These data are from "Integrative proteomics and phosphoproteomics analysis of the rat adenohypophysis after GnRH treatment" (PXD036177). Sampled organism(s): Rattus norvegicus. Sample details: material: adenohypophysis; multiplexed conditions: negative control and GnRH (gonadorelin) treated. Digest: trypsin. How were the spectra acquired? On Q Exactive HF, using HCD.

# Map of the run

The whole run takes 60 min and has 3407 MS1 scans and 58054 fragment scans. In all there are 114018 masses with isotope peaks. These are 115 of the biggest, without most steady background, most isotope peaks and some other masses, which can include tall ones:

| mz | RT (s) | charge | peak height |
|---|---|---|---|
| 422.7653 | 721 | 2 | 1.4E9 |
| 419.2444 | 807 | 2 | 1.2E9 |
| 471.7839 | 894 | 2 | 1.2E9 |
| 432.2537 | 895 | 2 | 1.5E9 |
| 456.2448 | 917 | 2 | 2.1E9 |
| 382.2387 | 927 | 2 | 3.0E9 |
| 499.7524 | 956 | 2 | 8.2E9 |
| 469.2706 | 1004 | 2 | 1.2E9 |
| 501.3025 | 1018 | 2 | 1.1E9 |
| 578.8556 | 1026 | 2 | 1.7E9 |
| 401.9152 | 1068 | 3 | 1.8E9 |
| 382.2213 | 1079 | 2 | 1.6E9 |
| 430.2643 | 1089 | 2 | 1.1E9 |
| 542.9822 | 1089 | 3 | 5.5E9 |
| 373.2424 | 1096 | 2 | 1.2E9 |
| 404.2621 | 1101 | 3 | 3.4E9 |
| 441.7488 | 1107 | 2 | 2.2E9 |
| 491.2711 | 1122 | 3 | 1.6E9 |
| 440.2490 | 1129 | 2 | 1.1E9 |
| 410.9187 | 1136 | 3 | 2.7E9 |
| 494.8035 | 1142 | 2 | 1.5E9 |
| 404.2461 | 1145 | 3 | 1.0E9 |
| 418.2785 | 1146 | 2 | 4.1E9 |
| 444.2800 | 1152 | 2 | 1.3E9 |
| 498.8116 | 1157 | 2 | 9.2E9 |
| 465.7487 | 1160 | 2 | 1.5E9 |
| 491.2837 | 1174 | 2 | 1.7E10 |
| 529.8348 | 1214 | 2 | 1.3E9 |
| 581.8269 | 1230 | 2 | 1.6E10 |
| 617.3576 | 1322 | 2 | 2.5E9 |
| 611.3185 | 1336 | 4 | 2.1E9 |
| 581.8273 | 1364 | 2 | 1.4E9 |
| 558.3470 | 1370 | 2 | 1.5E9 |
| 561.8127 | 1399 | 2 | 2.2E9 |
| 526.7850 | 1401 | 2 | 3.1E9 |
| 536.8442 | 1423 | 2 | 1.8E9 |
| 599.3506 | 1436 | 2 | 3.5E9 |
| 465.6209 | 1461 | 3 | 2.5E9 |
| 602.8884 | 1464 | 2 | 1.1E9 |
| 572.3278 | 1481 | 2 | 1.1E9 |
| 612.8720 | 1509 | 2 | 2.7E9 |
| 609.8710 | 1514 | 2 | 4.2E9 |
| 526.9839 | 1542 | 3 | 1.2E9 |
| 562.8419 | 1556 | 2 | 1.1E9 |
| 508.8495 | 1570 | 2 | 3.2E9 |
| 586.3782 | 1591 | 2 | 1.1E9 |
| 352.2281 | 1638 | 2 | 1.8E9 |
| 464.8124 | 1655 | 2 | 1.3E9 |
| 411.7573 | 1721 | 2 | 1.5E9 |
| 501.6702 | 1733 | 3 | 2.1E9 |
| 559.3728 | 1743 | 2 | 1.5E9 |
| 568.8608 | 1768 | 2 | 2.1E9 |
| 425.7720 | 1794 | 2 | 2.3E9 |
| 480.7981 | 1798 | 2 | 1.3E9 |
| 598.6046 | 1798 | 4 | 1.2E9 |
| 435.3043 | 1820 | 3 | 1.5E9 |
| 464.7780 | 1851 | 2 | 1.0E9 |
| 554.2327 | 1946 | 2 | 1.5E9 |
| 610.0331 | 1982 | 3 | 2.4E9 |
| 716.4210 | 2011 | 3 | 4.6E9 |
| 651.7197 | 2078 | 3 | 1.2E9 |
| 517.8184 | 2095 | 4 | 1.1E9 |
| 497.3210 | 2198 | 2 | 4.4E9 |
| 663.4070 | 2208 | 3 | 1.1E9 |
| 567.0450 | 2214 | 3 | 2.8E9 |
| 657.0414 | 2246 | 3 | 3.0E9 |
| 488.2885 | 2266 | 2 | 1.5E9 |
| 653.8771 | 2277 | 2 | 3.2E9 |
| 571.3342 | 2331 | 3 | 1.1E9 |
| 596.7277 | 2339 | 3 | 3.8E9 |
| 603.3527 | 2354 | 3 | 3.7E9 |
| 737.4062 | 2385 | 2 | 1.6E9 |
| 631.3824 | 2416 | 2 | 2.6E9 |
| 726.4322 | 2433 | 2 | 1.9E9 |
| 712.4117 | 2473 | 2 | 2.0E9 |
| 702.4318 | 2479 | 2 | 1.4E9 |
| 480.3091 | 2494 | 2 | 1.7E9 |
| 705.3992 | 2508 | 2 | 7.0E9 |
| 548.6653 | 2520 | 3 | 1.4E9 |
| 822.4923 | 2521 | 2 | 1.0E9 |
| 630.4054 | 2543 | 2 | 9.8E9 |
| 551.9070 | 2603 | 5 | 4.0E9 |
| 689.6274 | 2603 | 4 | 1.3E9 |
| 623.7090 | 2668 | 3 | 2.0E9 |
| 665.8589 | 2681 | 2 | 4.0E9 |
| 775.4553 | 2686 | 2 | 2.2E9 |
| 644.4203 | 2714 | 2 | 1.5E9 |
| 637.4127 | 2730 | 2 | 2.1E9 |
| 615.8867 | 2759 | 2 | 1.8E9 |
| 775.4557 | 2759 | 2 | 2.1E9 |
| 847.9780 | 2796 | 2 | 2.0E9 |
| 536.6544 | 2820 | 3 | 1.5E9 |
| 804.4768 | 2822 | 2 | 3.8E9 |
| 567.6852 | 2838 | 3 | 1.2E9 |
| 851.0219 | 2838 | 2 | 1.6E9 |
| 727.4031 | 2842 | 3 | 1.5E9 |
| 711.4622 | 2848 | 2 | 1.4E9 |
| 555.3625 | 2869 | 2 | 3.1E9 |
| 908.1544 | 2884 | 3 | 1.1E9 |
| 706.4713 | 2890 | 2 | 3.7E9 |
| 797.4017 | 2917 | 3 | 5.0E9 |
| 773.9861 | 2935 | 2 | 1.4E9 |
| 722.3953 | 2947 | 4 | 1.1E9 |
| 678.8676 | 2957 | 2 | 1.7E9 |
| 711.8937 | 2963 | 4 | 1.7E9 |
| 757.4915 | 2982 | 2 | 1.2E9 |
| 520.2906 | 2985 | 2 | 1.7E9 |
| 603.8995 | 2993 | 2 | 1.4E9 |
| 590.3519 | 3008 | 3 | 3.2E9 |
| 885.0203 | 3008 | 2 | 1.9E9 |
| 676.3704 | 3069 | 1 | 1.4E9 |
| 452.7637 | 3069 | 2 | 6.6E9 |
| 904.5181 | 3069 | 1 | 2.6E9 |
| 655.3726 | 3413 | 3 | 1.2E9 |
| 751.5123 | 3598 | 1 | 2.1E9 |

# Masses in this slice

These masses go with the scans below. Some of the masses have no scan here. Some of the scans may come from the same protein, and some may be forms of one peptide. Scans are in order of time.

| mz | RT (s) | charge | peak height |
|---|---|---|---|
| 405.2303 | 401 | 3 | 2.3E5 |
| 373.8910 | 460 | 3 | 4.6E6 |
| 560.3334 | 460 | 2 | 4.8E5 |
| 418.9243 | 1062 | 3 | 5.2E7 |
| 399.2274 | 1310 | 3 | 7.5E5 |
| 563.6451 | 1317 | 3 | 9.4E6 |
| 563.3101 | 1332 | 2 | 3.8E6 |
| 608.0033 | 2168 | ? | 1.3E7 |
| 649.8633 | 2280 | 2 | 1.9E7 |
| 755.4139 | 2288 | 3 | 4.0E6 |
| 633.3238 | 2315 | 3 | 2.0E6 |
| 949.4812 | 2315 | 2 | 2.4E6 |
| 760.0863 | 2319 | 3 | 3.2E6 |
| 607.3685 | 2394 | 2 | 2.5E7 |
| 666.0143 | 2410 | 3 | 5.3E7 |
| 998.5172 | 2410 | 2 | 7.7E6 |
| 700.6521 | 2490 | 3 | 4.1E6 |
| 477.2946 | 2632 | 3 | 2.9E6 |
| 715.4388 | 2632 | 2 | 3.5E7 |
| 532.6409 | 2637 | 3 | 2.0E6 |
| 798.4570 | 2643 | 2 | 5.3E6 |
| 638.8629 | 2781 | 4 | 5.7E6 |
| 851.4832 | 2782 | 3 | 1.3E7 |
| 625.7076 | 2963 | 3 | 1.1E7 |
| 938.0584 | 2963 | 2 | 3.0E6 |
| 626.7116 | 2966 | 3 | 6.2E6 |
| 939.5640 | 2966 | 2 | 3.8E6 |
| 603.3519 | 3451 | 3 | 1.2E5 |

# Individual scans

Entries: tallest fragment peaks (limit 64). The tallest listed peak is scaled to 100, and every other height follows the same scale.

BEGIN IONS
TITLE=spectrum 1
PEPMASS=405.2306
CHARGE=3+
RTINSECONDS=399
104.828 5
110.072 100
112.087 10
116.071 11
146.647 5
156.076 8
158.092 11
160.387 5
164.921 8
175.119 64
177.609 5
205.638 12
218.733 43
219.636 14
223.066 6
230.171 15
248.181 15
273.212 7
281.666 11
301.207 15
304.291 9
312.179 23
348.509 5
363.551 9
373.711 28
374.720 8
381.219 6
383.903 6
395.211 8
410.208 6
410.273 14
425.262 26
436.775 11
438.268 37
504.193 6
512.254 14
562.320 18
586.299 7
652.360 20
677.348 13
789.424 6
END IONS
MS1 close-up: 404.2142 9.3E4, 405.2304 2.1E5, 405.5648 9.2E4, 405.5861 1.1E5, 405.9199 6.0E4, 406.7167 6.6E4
Peak assignments: 110.07 = Imm-H | 112.09 = Imm-R-NH3 | 158.09 = y1-NH3 | 175.12 = y1 | 219.64 = b2(2+) | 230.17 = whole tag | 273.21 = a1 | 281.67 = y4(2+) | 301.21 = b1 | 312.18 = y2 | 395.21 = b5(2+) | 410.27 = a2 | 425.26 = y3 | 438.27 = b2 | 562.32 = y4 | 652.36 = b4 | 677.35 = y5 | 789.42 = b5
Suggested sequence: [+229.1629]-AHVDHLHR
Assignment confidence: 0.99
From: Coiled-coil domain-containing protein 141 (Ccdc141, D3ZEY0)

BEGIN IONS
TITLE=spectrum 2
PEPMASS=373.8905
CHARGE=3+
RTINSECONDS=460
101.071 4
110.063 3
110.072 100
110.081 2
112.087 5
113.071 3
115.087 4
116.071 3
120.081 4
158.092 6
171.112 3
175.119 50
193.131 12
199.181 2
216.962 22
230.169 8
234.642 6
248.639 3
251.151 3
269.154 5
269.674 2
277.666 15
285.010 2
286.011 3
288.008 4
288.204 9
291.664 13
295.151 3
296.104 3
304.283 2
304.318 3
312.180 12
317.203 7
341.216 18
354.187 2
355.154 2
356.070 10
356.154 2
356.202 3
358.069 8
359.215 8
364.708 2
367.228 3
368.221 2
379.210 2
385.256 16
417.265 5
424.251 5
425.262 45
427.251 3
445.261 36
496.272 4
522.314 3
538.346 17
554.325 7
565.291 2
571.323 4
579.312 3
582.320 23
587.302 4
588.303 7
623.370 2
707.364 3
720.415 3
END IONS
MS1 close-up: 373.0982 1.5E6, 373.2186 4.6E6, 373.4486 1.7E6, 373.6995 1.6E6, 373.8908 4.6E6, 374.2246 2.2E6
Peak assignments: 101.07 = Imm-Q | 110.07 = Imm-H | 112.09 = Imm-R-NH3 | 158.09 = y1-NH3 | 175.12 = y1 | 230.17 = whole tag | 251.15 = int. HI | 269.67 = y4(2+) | 291.66 = b3(2+) | 295.15 = y2-NH3 | 312.18 = y2 | 317.20 = b1 | 379.21 = int. QHI | 417.27 = a2 | 425.26 = y3 | 427.25 = b2-H2O | 445.26 = b2 | 538.35 = y4 | 554.33 = a3 | 565.29 = b3-NH3 | 582.32 = b3
Suggested sequence: [+229.1629]-SQHIIHR
Assignment confidence: 0.99
From: Serine/threonine-protein kinase 32C (Stk32c, D4A3D9)

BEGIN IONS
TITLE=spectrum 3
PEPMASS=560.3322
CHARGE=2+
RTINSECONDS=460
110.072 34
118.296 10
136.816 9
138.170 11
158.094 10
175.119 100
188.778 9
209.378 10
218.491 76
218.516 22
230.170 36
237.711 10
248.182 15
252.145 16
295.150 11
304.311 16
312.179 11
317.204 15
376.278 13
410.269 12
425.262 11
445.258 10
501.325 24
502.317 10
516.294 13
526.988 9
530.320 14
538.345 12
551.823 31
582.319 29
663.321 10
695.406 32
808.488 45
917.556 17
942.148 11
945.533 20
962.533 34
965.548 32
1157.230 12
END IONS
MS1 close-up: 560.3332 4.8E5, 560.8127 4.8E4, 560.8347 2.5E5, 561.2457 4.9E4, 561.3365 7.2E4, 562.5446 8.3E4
Same neutral mass as scan 2, at another charge and at about the same time. The peaks in common include scan 2's b1, b2, b3, y1, y2, y3 and y4.
Peak assignments: 110.07 = Imm-H | 158.09 = y1-NH3 | 175.12 = y1 | 230.17 = whole tag | 295.15 = y2-NH3 | 312.18 = y2 | 317.20 = b1 | 425.26 = y3 | 445.26 = b2 | 538.35 = y4 | 551.82 = p-NH3(2+) | 582.32 = b3 | 695.41 = b4 | 808.49 = b5 | 917.56 = a6 | 945.53 = b6
Suggested sequence: [+229.1629]-SQHIIHR
Assignment confidence: 0.99
From: Serine/threonine-protein kinase 32C (Stk32c, D4A3D9)

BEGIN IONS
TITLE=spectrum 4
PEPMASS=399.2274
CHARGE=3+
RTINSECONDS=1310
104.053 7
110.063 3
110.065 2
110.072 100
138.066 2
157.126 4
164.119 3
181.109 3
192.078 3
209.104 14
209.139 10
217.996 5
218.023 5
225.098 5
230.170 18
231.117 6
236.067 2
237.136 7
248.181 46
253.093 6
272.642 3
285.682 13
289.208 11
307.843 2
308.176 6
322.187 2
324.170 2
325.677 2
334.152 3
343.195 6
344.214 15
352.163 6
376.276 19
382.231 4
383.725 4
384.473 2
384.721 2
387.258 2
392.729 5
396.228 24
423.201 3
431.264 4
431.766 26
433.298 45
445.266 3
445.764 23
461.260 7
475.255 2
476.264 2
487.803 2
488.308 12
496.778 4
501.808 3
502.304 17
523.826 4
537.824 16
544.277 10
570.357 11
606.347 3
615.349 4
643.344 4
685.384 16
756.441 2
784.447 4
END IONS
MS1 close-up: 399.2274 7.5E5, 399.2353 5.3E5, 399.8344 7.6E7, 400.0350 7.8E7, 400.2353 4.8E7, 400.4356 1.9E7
Peak assignments: 110.07 = Imm-H | 230.17 = whole tag | 285.68 = y3(2+) | 343.20 = y4(2+) | 376.28 = y1 | 433.30 = y2 | 570.36 = y3 | 685.38 = y4
Suggested sequence: [+229.1629]-HSGDHGK[+229.1629]
Assignment confidence: 0.90
From: NADH dehydrogenase [ubiquinone] 1 beta subcomplex subunit 5, mitochondrial (Ndufb5, D4A565)

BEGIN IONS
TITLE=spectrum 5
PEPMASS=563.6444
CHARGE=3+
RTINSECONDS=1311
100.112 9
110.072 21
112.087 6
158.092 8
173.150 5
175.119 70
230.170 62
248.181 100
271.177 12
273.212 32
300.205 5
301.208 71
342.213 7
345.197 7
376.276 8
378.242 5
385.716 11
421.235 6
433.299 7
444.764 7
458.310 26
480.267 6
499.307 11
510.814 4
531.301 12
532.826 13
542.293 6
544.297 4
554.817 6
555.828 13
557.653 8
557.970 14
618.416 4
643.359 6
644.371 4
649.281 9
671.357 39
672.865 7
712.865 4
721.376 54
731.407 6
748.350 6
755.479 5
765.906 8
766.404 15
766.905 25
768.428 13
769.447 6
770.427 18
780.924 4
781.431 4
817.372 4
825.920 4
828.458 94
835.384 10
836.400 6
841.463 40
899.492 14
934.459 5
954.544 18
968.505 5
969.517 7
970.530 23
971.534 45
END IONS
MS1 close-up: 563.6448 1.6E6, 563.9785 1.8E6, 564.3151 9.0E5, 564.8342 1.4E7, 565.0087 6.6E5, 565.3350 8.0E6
Peak assignments: no ion series assigned
Suggested sequence: none found

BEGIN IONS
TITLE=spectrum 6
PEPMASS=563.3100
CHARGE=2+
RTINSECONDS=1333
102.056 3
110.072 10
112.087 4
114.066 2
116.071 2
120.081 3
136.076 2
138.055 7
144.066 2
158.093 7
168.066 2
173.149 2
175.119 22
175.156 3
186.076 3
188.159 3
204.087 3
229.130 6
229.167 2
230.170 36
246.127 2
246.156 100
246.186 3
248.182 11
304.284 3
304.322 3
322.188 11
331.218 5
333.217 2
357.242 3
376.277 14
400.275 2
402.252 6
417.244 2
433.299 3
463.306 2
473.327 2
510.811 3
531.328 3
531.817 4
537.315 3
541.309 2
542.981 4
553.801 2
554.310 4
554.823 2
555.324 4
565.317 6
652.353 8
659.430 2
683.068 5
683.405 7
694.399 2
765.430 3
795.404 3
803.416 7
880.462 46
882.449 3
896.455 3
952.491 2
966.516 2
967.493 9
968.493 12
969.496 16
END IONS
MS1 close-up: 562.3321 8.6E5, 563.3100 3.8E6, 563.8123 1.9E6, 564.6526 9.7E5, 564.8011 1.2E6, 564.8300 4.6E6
Peak assignments: 112.09 = Imm-R-NH3 | 136.08 = Imm-Y | 158.09 = y1-NH3 | 175.12 = y1 | 229.13 = y2-NH3 | 230.17 = whole tag | 246.16 = y2 | 331.22 = b1 | 402.25 = b2 | 537.32 = a3 | 554.31 = p-H2O(2+) | 565.32 = b3 | 652.35 = b4 | 765.43 = b5 | 795.40 = y7 | 880.46 = b6
Suggested sequence: [+229.1629]-TAYSLDAR
Assignment confidence: 0.99
From: NELL2-interacting cell ontogeny regulator 1 (RGD1560394_predicted, A6IK45)

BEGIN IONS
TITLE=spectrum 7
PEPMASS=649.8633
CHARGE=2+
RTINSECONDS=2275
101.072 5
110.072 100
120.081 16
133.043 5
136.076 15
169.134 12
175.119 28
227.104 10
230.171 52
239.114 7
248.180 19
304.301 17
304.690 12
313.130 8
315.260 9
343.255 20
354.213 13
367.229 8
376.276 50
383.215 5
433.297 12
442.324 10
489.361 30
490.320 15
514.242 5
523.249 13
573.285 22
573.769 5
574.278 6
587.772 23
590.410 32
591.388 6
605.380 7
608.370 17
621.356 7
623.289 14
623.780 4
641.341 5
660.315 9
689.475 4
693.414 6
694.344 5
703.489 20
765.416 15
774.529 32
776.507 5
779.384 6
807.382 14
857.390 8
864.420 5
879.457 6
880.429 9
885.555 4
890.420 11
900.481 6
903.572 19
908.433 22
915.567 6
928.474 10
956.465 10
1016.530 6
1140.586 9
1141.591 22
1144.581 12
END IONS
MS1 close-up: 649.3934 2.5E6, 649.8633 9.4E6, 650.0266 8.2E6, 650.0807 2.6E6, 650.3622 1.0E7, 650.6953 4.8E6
Peak assignments: 133.04 = Imm-C(cam) | 136.08 = Imm-Y | 175.12 = y1 | 230.17 = whole tag | 315.26 = a1 | 343.26 = b1 | 354.21 = y3-NH3 | 442.32 = b2 | 605.38 = b3 | 641.34 = p-NH3(2+) | 694.34 = y5 | 765.42 = b4 | 857.39 = y6 | 900.48 = a5 | 928.47 = b5 | 956.47 = y7
Suggested sequence: [+229.1629]-LVYC[+57.0215]YPVR
Assignment confidence: 0.99
From: mRNA (2'-O-methyladenosine-N(6)-)-methyltransferase (Pcif1, A6JXC6)

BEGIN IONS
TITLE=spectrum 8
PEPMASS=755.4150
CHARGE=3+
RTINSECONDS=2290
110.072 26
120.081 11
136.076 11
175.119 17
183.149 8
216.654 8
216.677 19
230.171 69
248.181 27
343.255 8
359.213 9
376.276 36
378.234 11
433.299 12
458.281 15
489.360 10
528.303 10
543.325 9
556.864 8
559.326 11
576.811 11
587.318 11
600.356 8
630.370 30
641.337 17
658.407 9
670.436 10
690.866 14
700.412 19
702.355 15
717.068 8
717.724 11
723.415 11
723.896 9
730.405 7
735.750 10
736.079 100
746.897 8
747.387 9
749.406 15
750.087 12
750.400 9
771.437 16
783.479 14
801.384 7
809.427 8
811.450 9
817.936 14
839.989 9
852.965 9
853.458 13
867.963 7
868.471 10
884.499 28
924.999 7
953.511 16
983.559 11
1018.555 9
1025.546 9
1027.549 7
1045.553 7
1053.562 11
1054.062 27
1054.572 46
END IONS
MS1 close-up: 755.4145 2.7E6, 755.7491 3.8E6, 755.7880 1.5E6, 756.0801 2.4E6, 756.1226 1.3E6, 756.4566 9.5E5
Peak assignments: 175.12 = y1 | 230.17 = whole tag | 359.21 = b1 | 559.33 = b3 | 576.81 = b9(2+) | 630.37 = b4 | 641.34 = b10(2+) | 690.87 = b11(2+) | 730.41 = b12-H2O(2+) | 749.41 = p-H2O(3+) | 809.43 = y16-NH3(2+) | 817.94 = y16(2+) | 853.46 = y17(2+) | 867.96 = b15(2+) | 868.47 = b15(2+) M+1 | 884.50 = y9 | 953.51 = y19(2+) | 983.56 = y10 | 1045.55 = b19(2+)
Suggested sequence: [+229.1629]-ESLAPPGRDEVPGSLLGQGR
Assignment confidence: 0.90
From: Glucocorticoid receptor (Nr3c1, P06536)

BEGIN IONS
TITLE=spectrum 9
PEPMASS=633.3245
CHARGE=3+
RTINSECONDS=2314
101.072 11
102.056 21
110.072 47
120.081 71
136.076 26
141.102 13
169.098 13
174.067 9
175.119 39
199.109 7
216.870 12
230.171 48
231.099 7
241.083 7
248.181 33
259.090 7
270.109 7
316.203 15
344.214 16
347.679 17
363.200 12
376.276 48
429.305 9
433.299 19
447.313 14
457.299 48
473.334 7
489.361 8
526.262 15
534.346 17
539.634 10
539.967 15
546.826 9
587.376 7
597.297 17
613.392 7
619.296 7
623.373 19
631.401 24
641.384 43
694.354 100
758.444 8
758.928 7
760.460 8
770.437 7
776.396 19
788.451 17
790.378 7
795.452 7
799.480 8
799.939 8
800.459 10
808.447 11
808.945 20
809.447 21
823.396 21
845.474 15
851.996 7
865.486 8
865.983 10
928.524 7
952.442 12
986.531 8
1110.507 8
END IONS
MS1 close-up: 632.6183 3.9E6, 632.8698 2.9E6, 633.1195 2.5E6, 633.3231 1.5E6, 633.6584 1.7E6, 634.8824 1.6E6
Peak assignments: 102.06 = Imm-E | 120.08 = Imm-F | 136.08 = Imm-Y | 141.10 = int. PA-CO | 169.10 = int. PA | 175.12 = y1 | 230.17 = whole tag | 231.10 = int. TE | 344.21 = b1 | 347.68 = y6(2+) | 363.20 = y3 | 429.31 = a2 | 457.30 = b2 | 526.26 = y4 | 597.30 = y5 | 613.39 = a4 | 623.37 = b4-H2O | 641.38 = b4 | 694.35 = y6 | 760.46 = a5 | 770.44 = b5-H2O | 788.45 = b5 | 823.40 = y7 | 845.47 = b6 | 952.44 = y8 | 1110.51 = y10
Suggested sequence: [+229.1629]-NLPSFGTEEPAYSTR
Assignment confidence: 0.99
From: Histone acetyltransferase KAT7 (Kat7, Q810T5)

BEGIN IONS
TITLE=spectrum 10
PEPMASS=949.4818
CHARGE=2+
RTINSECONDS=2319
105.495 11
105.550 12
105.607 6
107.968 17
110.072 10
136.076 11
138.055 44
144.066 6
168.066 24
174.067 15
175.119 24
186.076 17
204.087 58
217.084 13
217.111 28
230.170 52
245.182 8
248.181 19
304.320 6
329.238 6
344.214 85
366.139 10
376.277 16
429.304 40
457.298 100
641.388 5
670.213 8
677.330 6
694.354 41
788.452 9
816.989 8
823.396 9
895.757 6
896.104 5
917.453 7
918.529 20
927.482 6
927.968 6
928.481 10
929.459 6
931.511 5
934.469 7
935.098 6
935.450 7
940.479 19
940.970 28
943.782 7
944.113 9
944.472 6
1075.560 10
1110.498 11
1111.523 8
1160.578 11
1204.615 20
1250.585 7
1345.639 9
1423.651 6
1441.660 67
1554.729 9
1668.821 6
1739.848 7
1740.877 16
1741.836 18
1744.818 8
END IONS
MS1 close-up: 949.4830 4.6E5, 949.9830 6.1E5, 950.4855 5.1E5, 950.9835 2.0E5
Same neutral mass as scan 9, in a different charge state and at about the same time. Recurring here: scan 9's b1, b2, b4, b5, y1, y6, y7 and y10.
Peak assignments: 136.08 = Imm-Y | 175.12 = y1 | 230.17 = whole tag | 344.21 = b1 | 429.30 = a2 | 457.30 = b2 | 641.39 = b4 | 677.33 = y6-NH3 | 694.35 = y6 | 788.45 = b5 | 823.40 = y7 | 940.48 = p-H2O(2+) | 940.97 = p-NH3(2+) | 1075.56 = b8 | 1110.50 = y10 | 1204.62 = b9 | 1423.65 = y13-H2O | 1441.66 = y13
Suggested sequence: [+229.1629]-NLPSFGTEEPAYSTR
Assignment confidence: 0.99
From: Histone acetyltransferase KAT7 (Kat7, Q810T5)

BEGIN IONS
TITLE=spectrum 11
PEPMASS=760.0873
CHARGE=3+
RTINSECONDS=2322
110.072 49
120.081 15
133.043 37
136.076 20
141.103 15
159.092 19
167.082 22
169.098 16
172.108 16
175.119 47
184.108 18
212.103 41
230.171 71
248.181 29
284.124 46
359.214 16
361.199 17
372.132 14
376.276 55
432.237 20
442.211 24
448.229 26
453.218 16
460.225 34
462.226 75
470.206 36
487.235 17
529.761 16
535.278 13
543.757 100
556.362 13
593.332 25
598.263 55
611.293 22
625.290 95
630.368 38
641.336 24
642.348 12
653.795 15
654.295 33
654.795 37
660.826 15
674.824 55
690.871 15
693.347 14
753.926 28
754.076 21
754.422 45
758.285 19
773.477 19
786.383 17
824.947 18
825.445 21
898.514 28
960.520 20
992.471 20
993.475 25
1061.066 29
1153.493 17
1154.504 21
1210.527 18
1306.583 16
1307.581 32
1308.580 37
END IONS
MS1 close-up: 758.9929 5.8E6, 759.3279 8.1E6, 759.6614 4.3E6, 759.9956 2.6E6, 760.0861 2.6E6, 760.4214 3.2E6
Peak assignments: no ion series assigned
Suggested sequence: no peptide assigned

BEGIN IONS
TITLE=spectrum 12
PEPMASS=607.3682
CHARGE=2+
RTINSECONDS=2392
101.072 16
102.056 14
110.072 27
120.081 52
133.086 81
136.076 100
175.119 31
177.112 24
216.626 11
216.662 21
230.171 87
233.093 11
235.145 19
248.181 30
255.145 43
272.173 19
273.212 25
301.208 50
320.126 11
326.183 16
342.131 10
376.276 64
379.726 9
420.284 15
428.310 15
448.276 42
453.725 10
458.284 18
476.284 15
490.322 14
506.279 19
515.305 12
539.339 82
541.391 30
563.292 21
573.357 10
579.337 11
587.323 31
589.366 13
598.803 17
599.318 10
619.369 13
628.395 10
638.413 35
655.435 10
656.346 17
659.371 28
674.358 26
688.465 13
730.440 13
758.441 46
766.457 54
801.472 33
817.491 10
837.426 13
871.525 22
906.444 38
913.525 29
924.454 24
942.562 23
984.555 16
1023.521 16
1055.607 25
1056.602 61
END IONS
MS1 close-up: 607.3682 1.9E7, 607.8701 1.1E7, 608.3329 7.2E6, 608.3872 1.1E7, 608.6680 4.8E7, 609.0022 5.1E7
Peak assignments: 120.08 = Imm-F | 175.12 = y1 | 230.17 = whole tag | 255.15 = y2-NH3 | 272.17 = y2 | 273.21 = a1 | 301.21 = b1 | 326.18 = y3-NH3 | 420.28 = a2 | 448.28 = b2 | 659.37 = b4 | 758.44 = b5 | 766.46 = y7 | 871.53 = b6 | 913.53 = y8 | 942.56 = b7
Suggested sequence: [+229.1629]-AFPNVIAPR
Assignment confidence: 0.99
From: N-acetylglucosamine-6-sulfatase (Gns, Q32KJ5)

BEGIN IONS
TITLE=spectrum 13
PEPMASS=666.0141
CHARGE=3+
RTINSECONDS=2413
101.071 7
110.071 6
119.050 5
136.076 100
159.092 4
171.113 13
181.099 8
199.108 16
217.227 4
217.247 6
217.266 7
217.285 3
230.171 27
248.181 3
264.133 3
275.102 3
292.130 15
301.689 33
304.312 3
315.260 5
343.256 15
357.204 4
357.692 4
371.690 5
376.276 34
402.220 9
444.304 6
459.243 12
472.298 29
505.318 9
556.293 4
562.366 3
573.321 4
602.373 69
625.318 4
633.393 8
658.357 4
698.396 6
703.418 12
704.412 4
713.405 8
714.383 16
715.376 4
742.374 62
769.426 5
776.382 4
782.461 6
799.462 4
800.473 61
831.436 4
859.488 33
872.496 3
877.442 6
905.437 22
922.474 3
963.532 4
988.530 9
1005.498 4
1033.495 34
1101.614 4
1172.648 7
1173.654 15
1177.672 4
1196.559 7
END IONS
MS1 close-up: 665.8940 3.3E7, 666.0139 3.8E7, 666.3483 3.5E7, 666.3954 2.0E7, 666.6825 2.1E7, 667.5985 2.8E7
Peak assignments: 101.07 = Imm-Q | 136.08 = Imm-Y | 159.09 = Imm-W | 171.11 = int. PT-CO | 181.10 = int. PT-H2O | 199.11 = int. PT | 230.17 = whole tag | 264.13 = int. YQ-CO | 292.13 = int. YQ | 301.69 = y3(2+) | 376.28 = y1 | 402.22 = b2 | 459.24 = b3 | 505.32 = y2 | 556.29 = b4 | 602.37 = y3 | 703.42 = y4 | 714.38 = a5 | 742.37 = b5 | 782.46 = y5-H2O | 800.47 = y5 | 877.44 = a6 | 905.44 = b6 | 963.53 = y6 | 1005.50 = a7 | 1033.50 = b7 | 1196.56 = b8
Suggested sequence: [+229.1629]-GDGPWYQYPTPEK[+229.1629]
Assignment confidence: 0.99
From: NADH dehydrogenase [ubiquinone] 1 beta subcomplex subunit 5, mitochondrial (Ndufb5, D4A565)

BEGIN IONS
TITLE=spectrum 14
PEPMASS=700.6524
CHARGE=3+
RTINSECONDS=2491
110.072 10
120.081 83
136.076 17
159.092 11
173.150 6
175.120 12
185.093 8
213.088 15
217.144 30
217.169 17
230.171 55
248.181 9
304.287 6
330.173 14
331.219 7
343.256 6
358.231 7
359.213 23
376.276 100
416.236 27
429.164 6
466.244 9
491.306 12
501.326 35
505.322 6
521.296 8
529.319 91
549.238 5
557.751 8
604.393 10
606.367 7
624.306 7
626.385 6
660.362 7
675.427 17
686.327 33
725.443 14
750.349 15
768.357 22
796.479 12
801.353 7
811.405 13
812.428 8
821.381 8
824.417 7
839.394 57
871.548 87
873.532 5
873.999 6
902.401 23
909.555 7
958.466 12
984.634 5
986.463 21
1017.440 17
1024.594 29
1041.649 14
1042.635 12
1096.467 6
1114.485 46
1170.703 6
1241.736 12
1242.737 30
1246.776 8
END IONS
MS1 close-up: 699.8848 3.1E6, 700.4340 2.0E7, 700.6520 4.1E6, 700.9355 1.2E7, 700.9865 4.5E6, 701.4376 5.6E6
Peak assignments: 120.08 = Imm-F | 136.08 = Imm-Y | 175.12 = y1 | 230.17 = whole tag | 358.23 = b1 | 429.16 = int. PDTD | 466.24 = y4 | 521.30 = b2 | 549.24 = y10-NH3(2+) | 557.75 = y10(2+) | 686.33 = y6 | 750.35 = b4-H2O | 768.36 = b4 | 801.35 = y7 | 811.41 = a5 | 821.38 = b5-H2O | 839.39 = b5 | 902.40 = y8 | 958.47 = a6 | 986.46 = b6 | 1017.44 = y9 | 1096.47 = y10-H2O | 1114.49 = y10
Suggested sequence: [+229.1629]-QYC[+57.0215]SAFPDTDGYFGSR
Assignment confidence: 0.99
From: mRNA (2'-O-methyladenosine-N(6)-)-methyltransferase (Pcif1, A6JXC6)
Apparently also in the isolation window: [+229.1629]-EGLPVALDK[+229.1629] [z=2] - 376.28 = y1 | 416.24 = b2 | 491.31 = y2 | 529.32 = b3 | 604.39 = y3 | 675.43 = y4 | 725.44 = b5 | 796.48 = b6 | 871.55 = y6 | 984.63 = y7 | 1024.59 = b8 | 1041.65 = y8

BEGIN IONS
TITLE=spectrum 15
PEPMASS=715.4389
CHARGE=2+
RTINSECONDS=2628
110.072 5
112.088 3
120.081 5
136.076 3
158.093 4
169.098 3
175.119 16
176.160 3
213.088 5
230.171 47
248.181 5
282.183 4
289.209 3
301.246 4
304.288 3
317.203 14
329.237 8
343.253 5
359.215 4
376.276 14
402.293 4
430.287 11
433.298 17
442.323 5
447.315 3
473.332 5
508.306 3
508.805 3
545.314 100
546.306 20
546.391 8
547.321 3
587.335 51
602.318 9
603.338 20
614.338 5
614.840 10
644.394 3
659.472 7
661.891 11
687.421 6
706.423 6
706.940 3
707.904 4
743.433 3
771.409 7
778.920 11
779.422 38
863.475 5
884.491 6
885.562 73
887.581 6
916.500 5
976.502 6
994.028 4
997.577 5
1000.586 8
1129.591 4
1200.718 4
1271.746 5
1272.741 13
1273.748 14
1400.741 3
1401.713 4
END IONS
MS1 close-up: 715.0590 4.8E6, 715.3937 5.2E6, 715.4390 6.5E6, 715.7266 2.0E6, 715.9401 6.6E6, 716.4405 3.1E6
Peak assignments: 213.09 = int. DP | 230.17 = whole tag | 289.21 = a1 | 317.20 = b1 | 376.28 = y1 | 402.29 = a2 | 430.29 = b2 | 433.30 = y2 | 545.31 = b3 | 659.47 = y4 | 771.41 = b5 | 884.49 = b6 | 885.56 = y6 | 997.58 = b7 | 1000.59 = y7
Suggested sequence: [+229.1629]-SIDPELLGK[+229.1629]
Assignment confidence: 0.99
From: N-acetylglucosamine-6-sulfatase (Gns, Q32KJ5)

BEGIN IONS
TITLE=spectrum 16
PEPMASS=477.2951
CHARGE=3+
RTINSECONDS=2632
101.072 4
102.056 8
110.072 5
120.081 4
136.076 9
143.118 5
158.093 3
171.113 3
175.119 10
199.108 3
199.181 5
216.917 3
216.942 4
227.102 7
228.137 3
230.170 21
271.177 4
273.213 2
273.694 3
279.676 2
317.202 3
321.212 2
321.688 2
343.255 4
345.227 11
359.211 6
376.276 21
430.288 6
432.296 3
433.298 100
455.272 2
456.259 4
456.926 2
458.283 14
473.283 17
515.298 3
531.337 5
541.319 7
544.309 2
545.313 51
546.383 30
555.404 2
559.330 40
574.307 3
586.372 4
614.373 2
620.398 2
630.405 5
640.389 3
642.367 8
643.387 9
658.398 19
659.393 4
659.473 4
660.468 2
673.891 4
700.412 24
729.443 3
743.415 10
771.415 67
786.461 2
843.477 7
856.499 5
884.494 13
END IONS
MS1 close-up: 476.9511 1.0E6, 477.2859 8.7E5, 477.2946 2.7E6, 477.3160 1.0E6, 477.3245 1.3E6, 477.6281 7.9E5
The same neutral mass as scan 15, in a different charge state and at about the same time. The peaks in common include that scan's b1, b2, b3, b5, b6, y1, y2 and y4.
Peak assignments: 102.06 = Imm-E | 143.12 = int. LG-CO | 171.11 = int. LG | 199.11 = int. PE-CO | 227.10 = int. PE | 230.17 = whole tag | 273.69 = y3(2+) | 317.20 = b1 | 376.28 = y1 | 430.29 = b2 | 433.30 = y2 | 545.31 = b3 | 546.38 = y3 | 614.37 = a4 | 642.37 = b4 | 659.47 = y4 | 743.42 = a5 | 771.42 = b5 | 856.50 = a6 | 884.49 = b6
Suggested sequence: [+229.1629]-SIDPELLGK[+229.1629]
Assignment confidence: 0.99
From: N-acetylglucosamine-6-sulfatase (Gns, Q32KJ5)
Apparently also in the isolation window: [+229.1629]-LDTVAGGLQGLR [z=3] - 175.12 = y1 | 345.23 = y3 | 458.28 = b2 | 473.28 = y4 | 559.33 = b3 | 586.37 = y5 | 643.39 = y6 | 658.40 = b4 | 700.41 = y7 | 786.46 = b6 | 843.48 = b7

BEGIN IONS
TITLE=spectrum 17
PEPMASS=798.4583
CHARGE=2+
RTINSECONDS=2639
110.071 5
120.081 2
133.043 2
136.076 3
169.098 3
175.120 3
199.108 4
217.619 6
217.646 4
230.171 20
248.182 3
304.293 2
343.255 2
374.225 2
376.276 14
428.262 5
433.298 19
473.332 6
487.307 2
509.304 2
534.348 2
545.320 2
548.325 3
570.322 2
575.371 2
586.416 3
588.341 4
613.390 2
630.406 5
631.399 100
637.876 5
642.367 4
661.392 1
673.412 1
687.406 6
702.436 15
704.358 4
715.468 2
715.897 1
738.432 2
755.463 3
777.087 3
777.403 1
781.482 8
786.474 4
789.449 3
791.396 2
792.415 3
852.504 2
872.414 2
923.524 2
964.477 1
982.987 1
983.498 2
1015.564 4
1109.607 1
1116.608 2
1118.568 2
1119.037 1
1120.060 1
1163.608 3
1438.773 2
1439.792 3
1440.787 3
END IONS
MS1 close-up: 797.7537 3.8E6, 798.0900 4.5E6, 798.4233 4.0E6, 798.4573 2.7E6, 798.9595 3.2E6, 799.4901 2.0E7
Peak assignments: 120.08 = Imm-F | 230.17 = whole tag | 374.23 = b2 | 376.28 = y1 | 433.30 = y2 | 487.31 = b3 | 548.33 = y3 | 673.41 = b5 | 789.45 = p-H2O(2+) | 1109.61 = y8 | 1163.61 = b9
Suggested sequence: [+229.1629]-GSISVFEVDGK[+229.1629]
Assignment confidence: 0.90
From: Histone acetyltransferase KAT7 (Kat7, Q810T5)

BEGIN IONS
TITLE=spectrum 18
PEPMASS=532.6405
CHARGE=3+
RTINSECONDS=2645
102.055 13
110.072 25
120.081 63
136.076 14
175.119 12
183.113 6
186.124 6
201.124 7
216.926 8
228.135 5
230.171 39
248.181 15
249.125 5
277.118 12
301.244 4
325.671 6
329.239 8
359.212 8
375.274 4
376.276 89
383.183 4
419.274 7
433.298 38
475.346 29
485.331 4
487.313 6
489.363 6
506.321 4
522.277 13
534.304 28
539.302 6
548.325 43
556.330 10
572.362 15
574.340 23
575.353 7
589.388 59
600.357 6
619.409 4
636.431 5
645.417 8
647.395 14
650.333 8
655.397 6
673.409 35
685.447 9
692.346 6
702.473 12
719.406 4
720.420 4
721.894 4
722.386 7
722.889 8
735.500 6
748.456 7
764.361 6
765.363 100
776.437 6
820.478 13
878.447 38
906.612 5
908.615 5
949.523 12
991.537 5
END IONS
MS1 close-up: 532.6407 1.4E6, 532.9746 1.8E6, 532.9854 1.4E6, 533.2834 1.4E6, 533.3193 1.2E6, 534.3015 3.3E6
Same neutral mass as scan 17, in a different charge state and at about the same time. Recurring here: that scan's b3, b5, y1, y2 and y3.
Peak assignments: 102.06 = Imm-E | 120.08 = Imm-F | 230.17 = whole tag | 376.28 = y1 | 433.30 = y2 | 487.31 = b3 | 548.33 = y3 | 556.33 = b4-H2O | 574.34 = b4 | 645.42 = a5 | 647.40 = y4 | 655.40 = b5-H2O | 673.41 = b5 | 776.44 = y5 | 820.48 = b6 | 949.52 = b7
Suggested sequence: [+229.1629]-GSISVFEVDGK[+229.1629]
Assignment confidence: 0.99
From: Histone acetyltransferase KAT7 (Kat7, Q810T5)

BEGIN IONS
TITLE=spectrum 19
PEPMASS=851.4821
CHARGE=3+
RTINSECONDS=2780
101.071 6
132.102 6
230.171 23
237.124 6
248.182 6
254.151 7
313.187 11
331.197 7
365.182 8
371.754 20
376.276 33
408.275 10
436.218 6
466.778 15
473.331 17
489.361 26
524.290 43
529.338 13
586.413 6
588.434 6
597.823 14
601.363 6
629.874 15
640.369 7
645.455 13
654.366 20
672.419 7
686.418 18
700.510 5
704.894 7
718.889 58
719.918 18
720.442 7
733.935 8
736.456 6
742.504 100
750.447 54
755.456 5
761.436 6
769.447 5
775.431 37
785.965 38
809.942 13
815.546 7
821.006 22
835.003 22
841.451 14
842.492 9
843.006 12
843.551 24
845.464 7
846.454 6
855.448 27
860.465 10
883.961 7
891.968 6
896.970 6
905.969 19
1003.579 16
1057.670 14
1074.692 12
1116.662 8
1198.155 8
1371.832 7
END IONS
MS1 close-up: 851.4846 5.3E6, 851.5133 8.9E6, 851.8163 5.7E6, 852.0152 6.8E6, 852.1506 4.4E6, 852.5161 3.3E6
Peak assignments: 230.17 = whole tag | 254.15 = int. PGV | 371.75 = y5(2+) | 376.28 = y1 | 466.78 = b4(2+) | 489.36 = y2 | 524.29 = b5(2+) | 588.43 = y3 | 597.82 = b6(2+) | 645.46 = y4 | 654.37 = b7(2+) | 718.89 = b8(2+) | 742.50 = y5 | 775.43 = b9(2+) | 843.55 = y6 | 855.45 = b10(2+) | 896.97 = b11-H2O(2+) | 905.97 = b11(2+) | 1003.58 = y7 | 1116.66 = y8
Suggested sequence: [+229.1629]-TEK[+229.1629]DDFIELC[+57.0215]TPGVIK[+229.1629]
Assignment confidence: 0.99
From: Glucocorticoid receptor (Nr3c1, P06536)

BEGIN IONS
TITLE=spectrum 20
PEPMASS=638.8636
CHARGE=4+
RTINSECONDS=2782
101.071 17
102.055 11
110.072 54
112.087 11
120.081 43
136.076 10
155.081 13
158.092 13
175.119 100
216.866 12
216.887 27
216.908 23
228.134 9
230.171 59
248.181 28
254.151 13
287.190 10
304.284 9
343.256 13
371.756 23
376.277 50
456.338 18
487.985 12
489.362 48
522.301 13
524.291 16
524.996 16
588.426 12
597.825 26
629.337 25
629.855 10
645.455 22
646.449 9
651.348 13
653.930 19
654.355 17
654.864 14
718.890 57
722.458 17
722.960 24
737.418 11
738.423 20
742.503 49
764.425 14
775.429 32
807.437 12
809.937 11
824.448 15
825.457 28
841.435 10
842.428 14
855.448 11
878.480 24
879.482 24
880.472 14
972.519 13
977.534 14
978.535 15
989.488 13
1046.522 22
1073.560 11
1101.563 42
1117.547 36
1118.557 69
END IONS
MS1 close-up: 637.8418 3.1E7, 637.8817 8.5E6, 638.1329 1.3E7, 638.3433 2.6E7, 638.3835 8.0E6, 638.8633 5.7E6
Same neutral mass as scan 19, in a different charge state and at about the same time. The peaks in common include that scan's b9(2+), b10(2+), y1, y2, y3, y4, y5 and y5(2+).
Peak assignments: 102.06 = Imm-E | 120.08 = Imm-F | 230.17 = whole tag | 254.15 = int. PGV | 371.76 = y5(2+) | 376.28 = y1 | 489.36 = y2 | 524.29 = b5(2+) | 588.43 = y3 | 597.83 = b6(2+) | 645.46 = y4 | 718.89 = b8(2+) | 742.50 = y5 | 775.43 = b9(2+) | 855.45 = b10(2+)
Suggested sequence: [+229.1629]-TEK[+229.1629]DDFIELC[+57.0215]TPGVIK[+229.1629]
Assignment confidence: 0.99
From: Glucocorticoid receptor (Nr3c1, P06536)

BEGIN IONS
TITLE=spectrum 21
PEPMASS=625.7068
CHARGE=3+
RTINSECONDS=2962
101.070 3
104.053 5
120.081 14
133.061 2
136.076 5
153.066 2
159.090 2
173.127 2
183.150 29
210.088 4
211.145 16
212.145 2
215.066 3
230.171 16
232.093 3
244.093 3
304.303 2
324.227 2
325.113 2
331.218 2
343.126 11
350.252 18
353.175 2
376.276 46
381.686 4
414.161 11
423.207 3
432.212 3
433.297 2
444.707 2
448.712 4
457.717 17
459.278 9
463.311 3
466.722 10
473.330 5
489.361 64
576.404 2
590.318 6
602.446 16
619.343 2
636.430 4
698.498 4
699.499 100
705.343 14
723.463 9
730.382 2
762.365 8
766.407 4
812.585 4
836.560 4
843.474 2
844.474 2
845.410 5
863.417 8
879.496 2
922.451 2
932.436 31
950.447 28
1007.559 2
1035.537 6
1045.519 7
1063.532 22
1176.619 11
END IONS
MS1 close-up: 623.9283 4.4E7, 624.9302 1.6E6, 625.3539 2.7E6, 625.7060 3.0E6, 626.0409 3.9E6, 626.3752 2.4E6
Peak assignments: 101.07 = Imm-Q | 104.05 = Imm-M | 183.15 = int. LP-CO | 211.15 = int. LP | 212.15 = int. LP M+1 | 230.17 = whole tag | 324.23 = int. LLP | 331.22 = b1 | 350.25 = y4(2+) | 376.28 = y1 | 459.28 = b2 | 489.36 = y2 | 590.32 = b3 | 602.45 = y3 | 699.50 = y4 | 705.34 = b4 | 762.37 = b5 | 812.59 = y5 | 845.41 = b6-H2O | 863.42 = b6 | 922.45 = a7 | 932.44 = b7-H2O | 950.45 = b7 | 1035.54 = a8 | 1045.52 = b8-H2O | 1063.53 = b8 | 1176.62 = b9
Suggested sequence: [+229.1629]-TQMDGTSLLPILK[+229.1629]
Assignment confidence: 0.99
From: N-acetylglucosamine-6-sulfatase (Gns, Q32KJ5)

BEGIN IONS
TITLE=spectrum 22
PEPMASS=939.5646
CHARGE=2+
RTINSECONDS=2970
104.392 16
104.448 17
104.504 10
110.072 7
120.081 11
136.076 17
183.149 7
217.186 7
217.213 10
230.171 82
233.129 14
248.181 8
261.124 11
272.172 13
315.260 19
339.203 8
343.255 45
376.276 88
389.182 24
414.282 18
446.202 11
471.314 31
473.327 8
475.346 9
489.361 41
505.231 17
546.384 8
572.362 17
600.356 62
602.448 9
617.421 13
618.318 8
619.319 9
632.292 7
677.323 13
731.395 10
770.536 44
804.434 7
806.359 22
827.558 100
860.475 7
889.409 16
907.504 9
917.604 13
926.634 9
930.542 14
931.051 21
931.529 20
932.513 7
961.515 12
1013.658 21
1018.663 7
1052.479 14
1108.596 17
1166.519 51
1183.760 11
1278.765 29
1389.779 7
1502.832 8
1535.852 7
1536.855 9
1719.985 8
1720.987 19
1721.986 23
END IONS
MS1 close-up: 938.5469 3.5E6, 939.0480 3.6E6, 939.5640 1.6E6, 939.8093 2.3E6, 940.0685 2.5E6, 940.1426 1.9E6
Peak assignments: 120.08 = Imm-F | 136.08 = Imm-Y | 230.17 = whole tag | 233.13 = int. PY-CO | 261.12 = int. PY | 315.26 = a1 | 343.26 = b1 | 376.28 = y1 | 471.31 = b2 | 489.36 = y2 | 572.36 = a3 | 600.36 = b3 | 602.45 = y3 | 770.54 = y5 | 860.48 = b5 | 917.60 = y6 | 931.05 = p-NH3(2+) | 961.52 = b6 | 1018.66 = y7 | 1108.60 = b7 | 1278.77 = y9 | 1389.78 = b10 | 1502.83 = b11 | 1535.85 = y11 | 1536.86 = y11 M+1
Suggested sequence: [+229.1629]-IQEPYTFPAILK[+229.1629]
Assignment confidence: 0.99
From: N-acetylglucosamine-6-sulfatase (Gns, Q32KJ5)

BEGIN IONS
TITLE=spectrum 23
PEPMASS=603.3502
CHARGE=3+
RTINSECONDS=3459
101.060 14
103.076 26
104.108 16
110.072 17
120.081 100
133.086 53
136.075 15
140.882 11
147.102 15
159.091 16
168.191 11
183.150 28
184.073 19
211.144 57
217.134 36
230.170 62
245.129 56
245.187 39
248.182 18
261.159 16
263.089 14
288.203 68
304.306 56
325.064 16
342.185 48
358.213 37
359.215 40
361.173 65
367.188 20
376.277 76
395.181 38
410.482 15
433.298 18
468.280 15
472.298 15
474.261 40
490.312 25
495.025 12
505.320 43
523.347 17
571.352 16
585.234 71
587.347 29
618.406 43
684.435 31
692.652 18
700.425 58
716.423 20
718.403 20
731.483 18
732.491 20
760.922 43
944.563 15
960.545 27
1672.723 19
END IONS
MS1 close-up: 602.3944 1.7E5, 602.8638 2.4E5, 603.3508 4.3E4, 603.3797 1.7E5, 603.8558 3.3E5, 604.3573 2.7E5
Peak assignments: no ion series assigned
Suggested sequence: unidentified

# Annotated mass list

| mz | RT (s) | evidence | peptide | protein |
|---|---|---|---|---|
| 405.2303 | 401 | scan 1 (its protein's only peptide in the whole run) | [+229.1629]-AHVDHLHR | Ccdc141 (rests on one peptide) |
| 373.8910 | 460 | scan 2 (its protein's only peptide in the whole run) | [+229.1629]-SQHIIHR | Stk32c (rests on one peptide) |
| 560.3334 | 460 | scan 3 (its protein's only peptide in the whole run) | [+229.1629]-SQHIIHR | Stk32c (rests on one peptide) |
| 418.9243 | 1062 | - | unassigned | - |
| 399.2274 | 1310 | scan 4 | [+229.1629]-HSGDHGK[+229.1629] | Ndufb5 |
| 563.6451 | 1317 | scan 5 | unassigned | - |
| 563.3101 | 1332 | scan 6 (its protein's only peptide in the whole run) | [+229.1629]-TAYSLDAR | NELL2-interacting cell ontogeny regulator 1 (A6IK45) (rests on one peptide) |
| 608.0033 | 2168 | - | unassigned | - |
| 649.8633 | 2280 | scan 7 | [+229.1629]-LVYC[+57.0215]YPVR | Pcif1 |
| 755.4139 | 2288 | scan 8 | [+229.1629]-ESLAPPGRDEVPGSLLGQGR | Nr3c1 |
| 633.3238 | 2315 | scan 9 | [+229.1629]-NLPSFGTEEPAYSTR | Kat7 |
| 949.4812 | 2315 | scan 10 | [+229.1629]-NLPSFGTEEPAYSTR | Kat7 |
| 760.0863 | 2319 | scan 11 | unassigned | - |
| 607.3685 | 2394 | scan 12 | [+229.1629]-AFPNVIAPR | Gns |
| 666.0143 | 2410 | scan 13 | [+229.1629]-GDGPWYQYPTPEK[+229.1629] | Ndufb5 |
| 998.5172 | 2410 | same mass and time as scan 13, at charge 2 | [+229.1629]-GDGPWYQYPTPEK[+229.1629] | Ndufb5 |
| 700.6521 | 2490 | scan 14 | [+229.1629]-QYC[+57.0215]SAFPDTDGYFGSR | Pcif1 |
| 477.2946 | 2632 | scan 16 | [+229.1629]-SIDPELLGK[+229.1629] | Gns |
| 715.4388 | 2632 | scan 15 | [+229.1629]-SIDPELLGK[+229.1629] | Gns |
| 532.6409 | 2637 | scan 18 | [+229.1629]-GSISVFEVDGK[+229.1629] | Kat7 |
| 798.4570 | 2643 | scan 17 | [+229.1629]-GSISVFEVDGK[+229.1629] | Kat7 |
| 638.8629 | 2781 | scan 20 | [+229.1629]-TEK[+229.1629]DDFIELC[+57.0215]TPGVIK[+229.1629] | Nr3c1 |
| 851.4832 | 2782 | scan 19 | [+229.1629]-TEK[+229.1629]DDFIELC[+57.0215]TPGVIK[+229.1629] | Nr3c1 |
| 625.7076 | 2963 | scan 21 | [+229.1629]-TQMDGTSLLPILK[+229.1629] | Gns |
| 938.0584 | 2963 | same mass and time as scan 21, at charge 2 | [+229.1629]-TQMDGTSLLPILK[+229.1629] | Gns |
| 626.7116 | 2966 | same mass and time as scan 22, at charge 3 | [+229.1629]-IQEPYTFPAILK[+229.1629] | Gns |
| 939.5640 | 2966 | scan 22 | [+229.1629]-IQEPYTFPAILK[+229.1629] | Gns |
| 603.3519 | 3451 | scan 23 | unassigned | - |

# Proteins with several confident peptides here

- Scans 4 and 13: 2 peptides of NADH dehydrogenase [ubiquinone] 1 beta subcomplex subunit 5, mitochondrial (Ndufb5, D4A565). These scans cover residues 88-94 and 206-218 of its 231 residues.
- Scans 7 and 14: 2 peptides of mRNA (2'-O-methyladenosine-N(6)-)-methyltransferase (Pcif1, A6JXC6). These scans cover residues 400-407 and 521-536 of its 704 residues.
- Scans 8, 19 and 20: 2 peptides of Glucocorticoid receptor (Nr3c1, P06536). These scans cover residues 5-24 and 298-313 of its 795 residues.
- Scans 9, 10, 17 and 18: 2 peptides of Histone acetyltransferase KAT7 (Kat7, Q810T5). These scans cover residues 62-76 and 403-413 of its 612 residues.
- Scans 12, 15, 16, 21 and 22: 4 peptides of N-acetylglucosamine-6-sulfatase (Gns, Q32KJ5). These scans cover residues 118-129, 239-247, 381-393 and 486-494 of its 544 residues.